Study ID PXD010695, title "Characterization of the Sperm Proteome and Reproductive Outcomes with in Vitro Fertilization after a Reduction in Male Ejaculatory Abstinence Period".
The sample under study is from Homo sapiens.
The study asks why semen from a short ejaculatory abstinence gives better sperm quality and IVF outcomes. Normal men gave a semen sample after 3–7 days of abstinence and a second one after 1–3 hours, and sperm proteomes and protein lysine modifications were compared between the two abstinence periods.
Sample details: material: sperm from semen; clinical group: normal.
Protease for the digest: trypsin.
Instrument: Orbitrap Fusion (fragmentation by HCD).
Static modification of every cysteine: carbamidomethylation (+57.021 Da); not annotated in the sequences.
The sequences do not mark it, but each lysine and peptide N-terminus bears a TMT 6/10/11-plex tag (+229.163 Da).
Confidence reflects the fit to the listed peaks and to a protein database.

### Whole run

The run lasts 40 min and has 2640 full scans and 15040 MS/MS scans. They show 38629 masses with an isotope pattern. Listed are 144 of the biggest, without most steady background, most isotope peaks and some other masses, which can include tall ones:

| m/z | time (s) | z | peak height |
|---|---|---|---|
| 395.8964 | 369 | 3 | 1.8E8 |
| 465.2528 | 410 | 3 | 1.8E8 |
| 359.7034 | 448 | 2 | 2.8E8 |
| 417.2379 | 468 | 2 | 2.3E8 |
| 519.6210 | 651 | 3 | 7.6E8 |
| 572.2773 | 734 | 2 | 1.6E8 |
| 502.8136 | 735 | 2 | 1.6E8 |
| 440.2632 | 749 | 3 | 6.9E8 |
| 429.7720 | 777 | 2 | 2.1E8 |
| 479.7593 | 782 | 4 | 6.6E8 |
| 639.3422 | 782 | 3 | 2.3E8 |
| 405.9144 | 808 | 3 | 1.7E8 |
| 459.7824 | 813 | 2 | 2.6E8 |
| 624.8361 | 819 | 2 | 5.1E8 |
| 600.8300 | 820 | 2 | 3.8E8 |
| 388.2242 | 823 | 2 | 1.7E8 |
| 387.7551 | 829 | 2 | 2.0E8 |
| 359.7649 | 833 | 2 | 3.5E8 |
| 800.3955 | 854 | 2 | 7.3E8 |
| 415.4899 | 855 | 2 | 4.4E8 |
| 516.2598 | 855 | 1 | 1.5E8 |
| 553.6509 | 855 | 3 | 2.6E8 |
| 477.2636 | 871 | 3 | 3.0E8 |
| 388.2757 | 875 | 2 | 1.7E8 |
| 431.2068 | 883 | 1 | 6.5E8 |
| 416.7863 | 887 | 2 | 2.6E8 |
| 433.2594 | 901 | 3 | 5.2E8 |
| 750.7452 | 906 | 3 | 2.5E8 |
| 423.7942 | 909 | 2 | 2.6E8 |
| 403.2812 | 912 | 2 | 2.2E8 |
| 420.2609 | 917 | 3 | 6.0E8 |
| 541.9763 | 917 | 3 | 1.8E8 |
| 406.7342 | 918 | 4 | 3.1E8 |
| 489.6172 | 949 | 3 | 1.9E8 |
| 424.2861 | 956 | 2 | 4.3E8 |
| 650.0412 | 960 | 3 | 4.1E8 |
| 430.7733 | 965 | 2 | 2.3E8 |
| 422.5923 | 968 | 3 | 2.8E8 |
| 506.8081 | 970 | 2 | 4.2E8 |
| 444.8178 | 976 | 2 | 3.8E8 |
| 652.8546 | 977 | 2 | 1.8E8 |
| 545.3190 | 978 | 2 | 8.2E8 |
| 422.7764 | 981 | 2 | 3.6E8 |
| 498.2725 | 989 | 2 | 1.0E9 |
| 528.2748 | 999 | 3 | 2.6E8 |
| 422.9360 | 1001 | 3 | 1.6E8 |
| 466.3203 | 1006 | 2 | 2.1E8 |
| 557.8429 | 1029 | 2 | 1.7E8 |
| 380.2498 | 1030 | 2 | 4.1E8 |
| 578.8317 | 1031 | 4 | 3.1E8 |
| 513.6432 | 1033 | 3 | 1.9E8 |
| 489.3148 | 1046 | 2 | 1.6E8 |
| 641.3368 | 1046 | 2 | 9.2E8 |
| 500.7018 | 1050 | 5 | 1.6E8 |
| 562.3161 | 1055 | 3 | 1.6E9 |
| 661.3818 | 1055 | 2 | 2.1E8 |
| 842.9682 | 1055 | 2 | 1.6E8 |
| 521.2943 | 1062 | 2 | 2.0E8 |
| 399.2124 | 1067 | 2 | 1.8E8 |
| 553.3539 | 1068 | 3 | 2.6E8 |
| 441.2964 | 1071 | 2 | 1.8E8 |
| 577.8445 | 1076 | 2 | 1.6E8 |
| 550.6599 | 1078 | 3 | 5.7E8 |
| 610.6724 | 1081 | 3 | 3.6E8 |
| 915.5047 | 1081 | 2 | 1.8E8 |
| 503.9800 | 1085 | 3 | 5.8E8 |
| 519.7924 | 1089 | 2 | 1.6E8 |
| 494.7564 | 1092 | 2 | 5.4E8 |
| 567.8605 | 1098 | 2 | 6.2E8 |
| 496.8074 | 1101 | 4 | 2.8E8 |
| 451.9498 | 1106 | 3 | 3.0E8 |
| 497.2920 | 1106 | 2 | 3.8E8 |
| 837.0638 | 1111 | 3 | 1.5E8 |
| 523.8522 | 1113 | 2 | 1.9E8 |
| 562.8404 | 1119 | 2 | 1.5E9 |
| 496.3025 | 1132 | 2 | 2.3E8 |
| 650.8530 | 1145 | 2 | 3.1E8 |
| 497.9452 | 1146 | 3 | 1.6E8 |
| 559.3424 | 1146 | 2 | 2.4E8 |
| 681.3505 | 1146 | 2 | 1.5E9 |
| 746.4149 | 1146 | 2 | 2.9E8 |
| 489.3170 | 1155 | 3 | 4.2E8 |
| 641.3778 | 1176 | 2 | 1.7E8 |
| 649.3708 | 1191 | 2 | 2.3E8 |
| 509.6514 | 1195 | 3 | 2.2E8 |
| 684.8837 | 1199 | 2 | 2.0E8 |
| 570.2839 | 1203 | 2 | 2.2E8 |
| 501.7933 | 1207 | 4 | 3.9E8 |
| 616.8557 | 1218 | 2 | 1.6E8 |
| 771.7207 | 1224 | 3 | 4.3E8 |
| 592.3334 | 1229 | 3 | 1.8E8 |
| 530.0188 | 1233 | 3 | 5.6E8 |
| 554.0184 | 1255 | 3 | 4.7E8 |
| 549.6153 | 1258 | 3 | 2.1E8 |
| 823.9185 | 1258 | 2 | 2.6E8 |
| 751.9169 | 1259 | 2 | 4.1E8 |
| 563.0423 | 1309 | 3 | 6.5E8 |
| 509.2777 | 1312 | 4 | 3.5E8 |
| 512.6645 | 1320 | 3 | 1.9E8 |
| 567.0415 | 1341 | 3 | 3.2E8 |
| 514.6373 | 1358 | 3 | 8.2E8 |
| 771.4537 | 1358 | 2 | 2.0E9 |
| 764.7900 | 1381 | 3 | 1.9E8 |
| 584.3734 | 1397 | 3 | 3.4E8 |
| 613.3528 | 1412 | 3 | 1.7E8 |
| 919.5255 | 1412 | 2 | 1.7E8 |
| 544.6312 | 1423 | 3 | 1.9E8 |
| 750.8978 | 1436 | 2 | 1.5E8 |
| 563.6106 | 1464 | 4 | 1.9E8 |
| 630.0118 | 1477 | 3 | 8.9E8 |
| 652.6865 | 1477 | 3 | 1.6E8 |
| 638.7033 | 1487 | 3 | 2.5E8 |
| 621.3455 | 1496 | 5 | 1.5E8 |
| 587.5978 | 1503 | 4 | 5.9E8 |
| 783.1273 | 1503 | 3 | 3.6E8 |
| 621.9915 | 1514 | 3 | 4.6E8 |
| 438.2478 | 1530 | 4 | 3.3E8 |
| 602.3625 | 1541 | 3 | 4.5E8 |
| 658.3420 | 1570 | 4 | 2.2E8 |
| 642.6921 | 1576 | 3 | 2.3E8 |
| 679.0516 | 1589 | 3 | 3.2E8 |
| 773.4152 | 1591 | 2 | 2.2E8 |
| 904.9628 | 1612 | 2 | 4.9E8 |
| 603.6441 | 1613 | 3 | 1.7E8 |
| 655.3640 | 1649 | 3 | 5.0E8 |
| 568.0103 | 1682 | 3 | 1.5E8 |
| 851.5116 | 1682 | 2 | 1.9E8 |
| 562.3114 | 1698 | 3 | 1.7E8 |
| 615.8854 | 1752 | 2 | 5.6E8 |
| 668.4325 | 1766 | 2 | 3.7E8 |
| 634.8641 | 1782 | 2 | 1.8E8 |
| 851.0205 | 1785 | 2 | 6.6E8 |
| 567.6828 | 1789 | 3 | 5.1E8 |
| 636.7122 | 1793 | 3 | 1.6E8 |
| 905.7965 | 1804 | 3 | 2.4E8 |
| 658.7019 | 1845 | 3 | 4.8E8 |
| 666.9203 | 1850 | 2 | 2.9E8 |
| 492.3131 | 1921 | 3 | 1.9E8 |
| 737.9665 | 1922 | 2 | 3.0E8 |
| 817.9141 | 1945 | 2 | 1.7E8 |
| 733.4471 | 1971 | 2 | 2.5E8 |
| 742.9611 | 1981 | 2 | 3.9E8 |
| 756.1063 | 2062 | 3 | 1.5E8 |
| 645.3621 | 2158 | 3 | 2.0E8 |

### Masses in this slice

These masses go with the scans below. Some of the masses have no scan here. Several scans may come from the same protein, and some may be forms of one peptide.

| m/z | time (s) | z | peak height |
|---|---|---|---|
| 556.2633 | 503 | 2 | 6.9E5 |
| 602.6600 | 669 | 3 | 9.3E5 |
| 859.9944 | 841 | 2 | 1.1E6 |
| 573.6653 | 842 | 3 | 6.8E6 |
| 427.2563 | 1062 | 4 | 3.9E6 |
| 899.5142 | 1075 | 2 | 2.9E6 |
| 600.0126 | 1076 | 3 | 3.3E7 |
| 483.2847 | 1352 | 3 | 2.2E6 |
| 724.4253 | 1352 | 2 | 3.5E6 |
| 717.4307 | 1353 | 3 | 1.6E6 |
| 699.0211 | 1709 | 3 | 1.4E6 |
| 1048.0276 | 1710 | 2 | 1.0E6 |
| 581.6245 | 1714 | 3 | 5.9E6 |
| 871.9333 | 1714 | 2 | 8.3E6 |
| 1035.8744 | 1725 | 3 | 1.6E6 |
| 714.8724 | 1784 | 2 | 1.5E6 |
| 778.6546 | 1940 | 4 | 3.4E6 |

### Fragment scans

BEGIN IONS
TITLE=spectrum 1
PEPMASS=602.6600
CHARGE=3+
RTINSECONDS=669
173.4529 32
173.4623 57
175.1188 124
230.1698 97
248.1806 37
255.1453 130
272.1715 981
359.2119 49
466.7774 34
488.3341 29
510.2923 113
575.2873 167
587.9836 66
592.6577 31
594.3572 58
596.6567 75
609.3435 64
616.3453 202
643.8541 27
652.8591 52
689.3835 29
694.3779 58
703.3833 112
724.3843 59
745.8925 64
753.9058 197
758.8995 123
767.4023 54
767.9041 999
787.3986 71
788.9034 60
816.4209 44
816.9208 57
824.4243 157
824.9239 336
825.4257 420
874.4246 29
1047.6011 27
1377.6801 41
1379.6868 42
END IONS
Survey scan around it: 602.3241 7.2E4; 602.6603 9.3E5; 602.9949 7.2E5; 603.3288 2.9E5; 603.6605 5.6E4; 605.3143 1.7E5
Interpreted peaks:
ion	m/z
y1 +R	175.1188
y2 +P	272.1715
y7	787.3986
y8 +S	874.4246
y9^2 +K	616.3453
y11^2 +TD	724.3843
b1 +E	359.2119
b3 +TD	575.2873
b4^2 +K	466.7774
b5^2 +S	510.2923
b7^2 +PT	609.3435
b8^2 +S	652.8591
b9^2 +T	703.3833
b10^2 +E	767.9041
y2-NH3	255.1453
b8-H2O^2	643.8541
b9-H2O^2	694.3779
b10-H2O^2	758.8995
p-H2O^3	596.6567
whole tag	230.1698
Sequence: ETDKSPTSTEPR
Posterior probability: 0.99
Other candidates: none
Source protein: Centriole, cilia and spindle-associated protein (CCSAP, Q6IQ19)

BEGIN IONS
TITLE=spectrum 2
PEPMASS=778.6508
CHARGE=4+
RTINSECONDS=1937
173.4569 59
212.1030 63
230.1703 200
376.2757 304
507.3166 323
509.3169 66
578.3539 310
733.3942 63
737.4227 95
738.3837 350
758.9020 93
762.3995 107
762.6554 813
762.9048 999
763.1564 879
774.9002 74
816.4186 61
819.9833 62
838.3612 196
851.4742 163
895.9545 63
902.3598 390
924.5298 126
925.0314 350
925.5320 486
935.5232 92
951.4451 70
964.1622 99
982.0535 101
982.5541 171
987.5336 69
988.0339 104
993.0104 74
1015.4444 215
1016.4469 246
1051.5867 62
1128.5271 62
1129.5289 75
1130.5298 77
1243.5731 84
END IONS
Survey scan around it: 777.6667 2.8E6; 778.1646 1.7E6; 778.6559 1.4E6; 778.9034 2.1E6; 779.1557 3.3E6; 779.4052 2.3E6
Interpreted peaks:
ion	m/z
y1 +K	376.2757
y2 +M	507.3166
y3 +A	578.3539
y4 +C	738.3837
y5 +I	851.4742
y7 +TV	1051.5867
y12^2	935.5232
y15^3 +LLN	737.4227
b5	902.3598
b6 +L	1015.4444
b7 +L	1128.5271
b5-CH4SO	838.3612
b6-CH4SO	951.4451
p-CH4SO^4	762.6554
whole tag	230.1703
p-CH4SO^4 13C	762.9048
p-CH4SO^4 13C2	763.1564
b6 13C	1016.4469
b7 13C	1129.5289
b7 13C2	1130.5298
Sequence: M(+15.99)YCSDLLNPNLKDTVICAMK plus a sodium ion in place of a proton (+21.982 Da), site not determined
Posterior probability: 0.90
Other candidates: none
Source protein: Sperm acrosome membrane-associated protein 3 (SPACA3, Q8IXA5)

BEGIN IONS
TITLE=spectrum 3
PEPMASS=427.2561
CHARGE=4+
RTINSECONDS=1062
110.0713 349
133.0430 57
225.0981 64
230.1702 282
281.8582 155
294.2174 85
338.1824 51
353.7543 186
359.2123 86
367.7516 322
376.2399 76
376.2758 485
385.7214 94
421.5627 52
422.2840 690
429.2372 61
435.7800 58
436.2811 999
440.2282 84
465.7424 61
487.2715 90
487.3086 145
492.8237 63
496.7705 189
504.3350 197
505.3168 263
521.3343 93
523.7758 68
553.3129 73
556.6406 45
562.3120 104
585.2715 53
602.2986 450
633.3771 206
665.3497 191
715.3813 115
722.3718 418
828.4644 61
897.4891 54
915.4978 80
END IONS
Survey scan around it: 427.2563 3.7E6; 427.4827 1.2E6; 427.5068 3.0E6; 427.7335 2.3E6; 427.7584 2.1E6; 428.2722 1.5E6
Interpreted peaks:
ion	m/z
y1 +K	376.2758
y2 +E	505.3168
y3 +C	665.3497
y4 +G	722.3718
b1^2 +K	294.2174
b2^2 +F	367.7516
b3^2 +H	436.2811
b4^2 +I	492.8237
b5^2 +G	521.3343
y2-H2O	487.3086
imm. H	110.0713
imm. C(cam)	133.0430
whole tag	230.1702
Sequence: KFHIGCEK
Posterior probability: 0.99
Other candidates: none
Source protein: Ubiquitin carboxyl-terminal hydrolase 9X (USP9X, Q93008)

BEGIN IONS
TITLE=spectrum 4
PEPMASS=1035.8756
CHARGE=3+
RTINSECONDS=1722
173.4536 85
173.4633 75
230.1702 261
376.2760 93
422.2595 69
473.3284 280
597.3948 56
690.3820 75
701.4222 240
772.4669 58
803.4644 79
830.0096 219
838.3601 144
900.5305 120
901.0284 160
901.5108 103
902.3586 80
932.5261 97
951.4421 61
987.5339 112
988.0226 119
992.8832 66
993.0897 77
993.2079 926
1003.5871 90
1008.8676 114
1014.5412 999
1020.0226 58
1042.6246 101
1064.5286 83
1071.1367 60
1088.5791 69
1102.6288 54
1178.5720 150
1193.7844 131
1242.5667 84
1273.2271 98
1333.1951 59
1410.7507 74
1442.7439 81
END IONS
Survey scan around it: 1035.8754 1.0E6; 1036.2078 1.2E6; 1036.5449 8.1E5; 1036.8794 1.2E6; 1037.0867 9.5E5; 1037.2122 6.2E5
Relative to scan 2, the neutral mass is about 5.97 Da lighter. The peaks in common include scan 2's b5 and y1. Moved by the same mass, divided by the ion's charge: scan 2's y12^2 to 932.5261.
Interpreted peaks:
ion	m/z
y1 +K	376.2760
y12^2	932.5261
y15^2 +LLN	1102.6288
b5	902.3586
b8 +LLN	1242.5667
b13^2	1020.0226
y4-CH4SO	690.3820
y5-CH4SO	803.4644
y7-CH4SO	1003.5871
y12-CH4SO^2	900.5305
b5-CH4SO	838.3601
b6-CH4SO	951.4421
b7-CH4SO	1064.5286
b8-CH4SO	1178.5720
p-CH4SO^3	1014.5412
whole tag	230.1702
y12-CH4SO^2 13C	901.0284
Sequence: M(+15.99)YCSDLLNPNLKDTVICAM(+15.99)K
Posterior probability: 0.60
Other candidates: none
Source protein: Sperm acrosome membrane-associated protein 3 (SPACA3, Q8IXA5), if the peptide is right

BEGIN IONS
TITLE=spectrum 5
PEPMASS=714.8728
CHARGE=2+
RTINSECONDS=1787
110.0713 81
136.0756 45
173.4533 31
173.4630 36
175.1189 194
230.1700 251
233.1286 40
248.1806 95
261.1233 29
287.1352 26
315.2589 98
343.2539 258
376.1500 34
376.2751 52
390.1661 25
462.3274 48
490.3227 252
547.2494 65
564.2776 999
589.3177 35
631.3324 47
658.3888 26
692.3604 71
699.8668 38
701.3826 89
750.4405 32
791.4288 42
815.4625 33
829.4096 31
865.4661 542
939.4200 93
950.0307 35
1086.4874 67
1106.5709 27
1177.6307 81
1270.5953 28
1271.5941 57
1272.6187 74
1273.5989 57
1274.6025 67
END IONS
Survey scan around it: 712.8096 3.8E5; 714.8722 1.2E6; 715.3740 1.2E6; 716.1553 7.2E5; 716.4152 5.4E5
Interpreted peaks:
ion	m/z
y1 +R	175.1189
y4 +PYE	564.2776
y7 +PYD	939.4200
y8 +F	1086.4874
b1 +L	343.2539
b2 +F	490.3227
b4 +PY	750.4405
b5 +D	865.4661
y2-NH3	287.1352
y4-NH3	547.2494
a1	315.2589
a2	462.3274
internal-PY-CO	233.1286
internal-PY	261.1233
internal-PYD	376.1500
internal-PYE	390.1661
imm. Y	136.0756
whole tag	230.1700
Sequence: LFPYDPYER
Posterior probability: 0.99
Other candidates: none
Source protein: Glutathione S-transferase omega-2 (GSTO2, Q9H4Y5)

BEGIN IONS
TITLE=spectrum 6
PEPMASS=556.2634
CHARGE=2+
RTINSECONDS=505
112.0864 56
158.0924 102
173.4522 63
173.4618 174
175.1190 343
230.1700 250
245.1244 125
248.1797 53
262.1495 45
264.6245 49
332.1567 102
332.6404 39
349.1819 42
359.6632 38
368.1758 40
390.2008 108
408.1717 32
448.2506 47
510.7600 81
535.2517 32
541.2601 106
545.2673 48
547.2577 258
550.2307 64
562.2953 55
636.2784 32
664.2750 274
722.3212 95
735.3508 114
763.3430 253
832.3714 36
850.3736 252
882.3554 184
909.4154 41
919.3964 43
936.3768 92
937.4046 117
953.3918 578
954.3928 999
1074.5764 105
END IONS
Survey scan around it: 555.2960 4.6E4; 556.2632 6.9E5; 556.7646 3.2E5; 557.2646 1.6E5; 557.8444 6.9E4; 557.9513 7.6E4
Interpreted peaks:
ion	m/z
y1 +R	175.1190
y2 +S	262.1495
y3 +S	349.1819
y4 +V	448.2506
y5 +N	562.2953
y6 +C	722.3212
b1 +C	390.2008
b2 +C	550.2307
b3 +N	664.2750
b4 +V	763.3430
b5 +S	850.3736
b6 +S	937.4046
y1-NH3	158.0924
y2-NH3	245.1244
y3-NH3	332.1567
y5-NH3	545.2673
b5-H2O	832.3714
b6-H2O	919.3964
a3	636.2784
a4	735.3508
a6	909.4154
p-H2O^2	547.2577
imm. R-NH3	112.0864
whole tag	230.1700
Sequence: CCNVSSR
Posterior probability: 0.99
Other candidates: none
Source protein: Ubiquitin carboxyl-terminal hydrolase 9X (USP9X, Q93008)

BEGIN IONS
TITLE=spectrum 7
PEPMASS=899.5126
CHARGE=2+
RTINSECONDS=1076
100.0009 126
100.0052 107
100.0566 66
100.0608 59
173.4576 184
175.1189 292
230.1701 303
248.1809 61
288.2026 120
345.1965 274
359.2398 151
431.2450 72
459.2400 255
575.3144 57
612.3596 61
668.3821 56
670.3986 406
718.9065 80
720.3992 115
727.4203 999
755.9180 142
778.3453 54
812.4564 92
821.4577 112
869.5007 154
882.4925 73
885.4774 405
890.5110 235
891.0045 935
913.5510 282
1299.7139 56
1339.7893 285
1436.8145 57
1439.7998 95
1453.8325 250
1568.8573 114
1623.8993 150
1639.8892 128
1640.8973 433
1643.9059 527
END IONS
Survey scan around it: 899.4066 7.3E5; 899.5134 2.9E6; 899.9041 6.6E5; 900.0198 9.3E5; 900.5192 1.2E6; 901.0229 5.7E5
Interpreted peaks:
ion	m/z
y1 +R	175.1189
y2 +L	288.2026
y3 +A	359.2398
y5 +SE	575.3144
y8 +PNV	885.4774
y10 +PK	1339.7893
y10^2	670.3986
y11 +N	1453.8325
y11^2	727.4203
b1 +D	345.1965
b2 +N	459.2400
b4 +PK	913.5510
b7^2 +PNV	612.3596
b9 +SE	1439.7998
b9^2	720.3992
b10^2 +A	755.9180
b11 +L	1623.8993
b11^2	812.4564
y11-NH3	1436.8145
y11-NH3^2	718.9065
a2	431.2450
p-H2O^2	890.5110
p-NH3^2	891.0045
whole tag	230.1701
Sequence: DNPKPNVSEALR
Posterior probability: 0.99
Other candidates: none
Source protein: Alpha-ketoglutarate dehydrogenase component 4 (KGD4, P82909)

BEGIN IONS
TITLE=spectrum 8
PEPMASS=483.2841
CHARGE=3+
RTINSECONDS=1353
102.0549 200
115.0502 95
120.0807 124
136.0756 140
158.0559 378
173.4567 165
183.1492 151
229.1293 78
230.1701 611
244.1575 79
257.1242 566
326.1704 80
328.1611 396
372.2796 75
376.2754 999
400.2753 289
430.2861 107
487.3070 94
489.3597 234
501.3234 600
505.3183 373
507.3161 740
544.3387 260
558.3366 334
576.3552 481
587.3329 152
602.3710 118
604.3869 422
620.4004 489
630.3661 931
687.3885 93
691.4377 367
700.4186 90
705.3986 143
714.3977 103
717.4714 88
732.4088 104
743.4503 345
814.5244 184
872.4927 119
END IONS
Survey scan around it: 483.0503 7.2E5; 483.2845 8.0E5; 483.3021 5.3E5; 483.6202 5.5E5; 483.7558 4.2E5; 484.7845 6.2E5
Interpreted peaks:
ion	m/z
y1 +K	376.2754
y2 +E	505.3183
y3 +A	576.3552
y4 +E	705.3986
b2 +TV	430.2861
b3 +A	501.3234
b4 +E	630.3661
b5 +L	743.4503
b6 +E	872.4927
y2-H2O	487.3070
y2-H2O^2	244.1575
y4-H2O	687.3885
a4	602.3710
imm. E	102.0549
whole tag	230.1701
Sequence: TVAELEAEK
Posterior probability: 0.99
Other candidates: none
Source protein: NAD(P) transhydrogenase, mitochondrial (NNT, Q13423)

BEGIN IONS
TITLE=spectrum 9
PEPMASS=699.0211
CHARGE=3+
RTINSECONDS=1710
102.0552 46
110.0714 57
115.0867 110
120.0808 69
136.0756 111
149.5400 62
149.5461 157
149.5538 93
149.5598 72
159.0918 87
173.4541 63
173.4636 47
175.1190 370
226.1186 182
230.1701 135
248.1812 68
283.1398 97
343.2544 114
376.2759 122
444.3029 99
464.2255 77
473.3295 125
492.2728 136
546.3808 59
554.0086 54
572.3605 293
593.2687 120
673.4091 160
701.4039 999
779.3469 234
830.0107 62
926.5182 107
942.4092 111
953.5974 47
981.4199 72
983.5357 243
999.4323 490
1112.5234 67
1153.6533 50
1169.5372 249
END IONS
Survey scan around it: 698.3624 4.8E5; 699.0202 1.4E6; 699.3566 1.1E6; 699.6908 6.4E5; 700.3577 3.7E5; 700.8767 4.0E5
Interpreted peaks:
ion	m/z
y1 +R	175.1190
y3 +AW(+31.99)	464.2255
y4 +E	593.2687
y5 +W	779.3469
y6 +Y	942.4092
y7 +G	999.4323
y8 +L	1112.5234
y9 +G	1169.5372
b1 +I	343.2544
b2 +T	444.3029
b3 +Q	572.3605
b4 +E	701.4039
b6 +PQ	926.5182
b7 +G	983.5357
y7-H2O	981.4199
a4	673.4091
internal-PQ	226.1186
internal-PQG	283.1398
imm. E	102.0552
imm. Y	136.0756
imm. W	159.0918
whole tag	230.1701
Sequence: ITQEPQGLGYWEAW(+31.99)R
Posterior probability: 0.90
Other candidates: none
Source protein: Sperm acrosome membrane-associated protein 3 (SPACA3, Q8IXA5)

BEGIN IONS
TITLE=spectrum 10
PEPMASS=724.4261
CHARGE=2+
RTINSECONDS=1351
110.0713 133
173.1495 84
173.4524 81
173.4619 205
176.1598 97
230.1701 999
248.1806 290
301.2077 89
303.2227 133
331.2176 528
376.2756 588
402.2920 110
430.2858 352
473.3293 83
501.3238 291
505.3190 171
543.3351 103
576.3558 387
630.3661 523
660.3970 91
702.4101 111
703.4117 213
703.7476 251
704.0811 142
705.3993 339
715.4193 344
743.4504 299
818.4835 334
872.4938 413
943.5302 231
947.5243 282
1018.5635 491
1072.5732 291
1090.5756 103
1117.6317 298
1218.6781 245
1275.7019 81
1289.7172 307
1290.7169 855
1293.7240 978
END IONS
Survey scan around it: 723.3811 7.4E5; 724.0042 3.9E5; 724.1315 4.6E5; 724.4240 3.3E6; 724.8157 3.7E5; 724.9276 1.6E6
The same neutral mass as scan 8, at another charge and at about the same time. Shared peaks include scan 8's b3, b4, b5, b6, y1, y2, y3 and y4.
Interpreted peaks:
ion	m/z
y1 +K	376.2756
y2 +E	505.3190
y3 +A	576.3558
y4 +E	705.3993
y5 +L	818.4835
y6 +E	947.5243
y7 +A	1018.5635
y8 +V	1117.6317
b1 +T	331.2176
b2 +V	430.2858
b3 +A	501.3238
b4 +E	630.3661
b5 +L	743.4504
b6 +E	872.4938
b7 +A	943.5302
b8 +E	1072.5732
a1	303.2227
a2	402.2920
a3	473.3293
p-H2O^2	715.4193
whole tag	230.1701
Sequence: TVAELEAEK
Posterior probability: 0.99
Other candidates: none
Source protein: NAD(P) transhydrogenase, mitochondrial (NNT, Q13423)

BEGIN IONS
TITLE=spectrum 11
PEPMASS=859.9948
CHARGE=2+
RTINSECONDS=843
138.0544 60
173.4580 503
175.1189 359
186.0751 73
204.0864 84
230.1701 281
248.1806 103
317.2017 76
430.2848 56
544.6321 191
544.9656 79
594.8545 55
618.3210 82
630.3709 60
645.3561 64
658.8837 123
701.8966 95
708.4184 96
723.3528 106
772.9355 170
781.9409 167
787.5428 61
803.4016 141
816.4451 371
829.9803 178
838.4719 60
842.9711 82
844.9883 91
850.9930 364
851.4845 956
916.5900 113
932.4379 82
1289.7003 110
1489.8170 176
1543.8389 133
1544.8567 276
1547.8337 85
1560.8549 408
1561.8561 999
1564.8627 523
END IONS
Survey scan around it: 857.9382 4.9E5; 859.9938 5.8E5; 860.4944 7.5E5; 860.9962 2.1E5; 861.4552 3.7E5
Interpreted peaks:
ion	m/z
y1 +R	175.1189
y6	618.3210
y8 +NA	803.4016
y9 +E	932.4379
y10 +K	1289.7003
y10^2	645.3561
y11^2 +I	701.8966
b1 +S	317.2017
b2 +I	430.2848
b3 +K	787.5428
b4 +E	916.5900
b7^2 +NAS	594.8545
b8^2 +A	630.3709
b9^2 +G	658.8837
b10^2 +V	708.4184
b11 +E	1544.8567
b11^2	772.9355
p-H2O^2	850.9930
p-NH3^2	851.4845
whole tag	230.1701
Sequence: SIKENASAGVER
Posterior probability: 0.99
Other candidates: none
Source protein: Ras-related protein Rab-13 (RAB13, P51153)

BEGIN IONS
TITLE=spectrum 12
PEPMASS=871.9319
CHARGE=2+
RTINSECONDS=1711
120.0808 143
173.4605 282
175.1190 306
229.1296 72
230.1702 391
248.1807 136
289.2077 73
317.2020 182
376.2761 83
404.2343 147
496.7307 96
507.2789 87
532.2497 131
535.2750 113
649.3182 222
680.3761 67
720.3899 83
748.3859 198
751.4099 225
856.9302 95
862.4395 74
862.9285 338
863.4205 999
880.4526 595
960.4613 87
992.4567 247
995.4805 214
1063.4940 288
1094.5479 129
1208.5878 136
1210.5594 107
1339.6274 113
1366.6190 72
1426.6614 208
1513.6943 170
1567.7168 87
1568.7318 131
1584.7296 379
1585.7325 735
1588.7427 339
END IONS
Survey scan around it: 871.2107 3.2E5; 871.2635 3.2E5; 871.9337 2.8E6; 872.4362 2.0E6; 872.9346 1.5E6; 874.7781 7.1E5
Interpreted peaks:
ion	m/z
y1 +R	175.1190
y6	680.3761
y7 +A	751.4099
y8 +E	880.4526
y9 +D	995.4805
y10 +V	1094.5479
y11 +N	1208.5878
y12 +M	1339.6274
y13 +S	1426.6614
b1 +S	317.2020
b2 +S	404.2343
b3 +M	535.2750
b4 +N	649.3182
b5 +V	748.3859
b6 +D	863.4205
b7 +E	992.4567
b8 +A	1063.4940
b9 +F	1210.5594
y2-NH3	229.1296
y8-H2O	862.4395
b11-H2O	1366.6190
a1	289.2077
a3	507.2789
a5	720.3899
p-H2O^2	862.9285
imm. F	120.0808
whole tag	230.1702
Sequence: SSMNVDEAFSSLAR
Posterior probability: 0.99
Other candidates: none
Source protein: Ras-related protein Rab-13 (RAB13, P51153)

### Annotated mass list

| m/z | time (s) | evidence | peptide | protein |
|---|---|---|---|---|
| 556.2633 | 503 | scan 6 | CCNVSSR | USP9X |
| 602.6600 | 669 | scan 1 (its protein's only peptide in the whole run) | ETDKSPTSTEPR | CCSAP (rests on one peptide) |
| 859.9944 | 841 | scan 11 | SIKENASAGVER | RAB13 |
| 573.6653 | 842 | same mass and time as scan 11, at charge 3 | SIKENASAGVER | RAB13 |
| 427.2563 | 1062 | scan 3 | KFHIGCEK | USP9X |
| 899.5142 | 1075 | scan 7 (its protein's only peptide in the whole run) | DNPKPNVSEALR | KGD4 (rests on one peptide) |
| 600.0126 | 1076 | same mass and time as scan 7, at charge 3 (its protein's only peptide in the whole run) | DNPKPNVSEALR | KGD4 (rests on one peptide) |
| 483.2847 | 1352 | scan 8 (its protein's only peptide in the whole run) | TVAELEAEK | NNT (rests on one peptide) |
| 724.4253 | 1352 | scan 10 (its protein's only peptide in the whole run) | TVAELEAEK | NNT (rests on one peptide) |
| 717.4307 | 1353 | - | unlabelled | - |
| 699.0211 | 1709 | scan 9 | ITQEPQGLGYWEAW(+31.99)R | SPACA3 |
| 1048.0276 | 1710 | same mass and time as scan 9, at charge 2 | ITQEPQGLGYWEAW(+31.99)R | SPACA3 |
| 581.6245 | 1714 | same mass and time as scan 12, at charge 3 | SSMNVDEAFSSLAR | RAB13 |
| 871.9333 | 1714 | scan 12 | SSMNVDEAFSSLAR | RAB13 |
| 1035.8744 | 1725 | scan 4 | M(+15.99)YCSDLLNPNLKDTVICAM(+15.99)K (uncertain) | SPACA3, if the peptide is right |
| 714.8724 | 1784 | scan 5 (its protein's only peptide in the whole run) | LFPYDPYER | GSTO2 (rests on one peptide) |
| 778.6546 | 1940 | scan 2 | M(+15.99)YCSDLLNPNLKDTVICAMK + a sodium ion in place of a proton (+21.982 Da) (site open) | SPACA3 |

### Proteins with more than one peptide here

- Scans 2 and 9: 2 peptides of Sperm acrosome membrane-associated protein 3 (SPACA3, Q8IXA5). These scans cover residues 164-198 of its 215 residues. Scan 4 may belong here too.
- Scans 3 and 6: 2 peptides of Ubiquitin carboxyl-terminal hydrolase 9X (USP9X, Q93008). These scans cover residues 1446-1453 and 2238-2244 of its 2554 residues.
- Scans 11 and 12: 2 peptides of Ras-related protein Rab-13 (RAB13, P51153). These scans cover residues 105-116 and 154-167 of its 203 residues.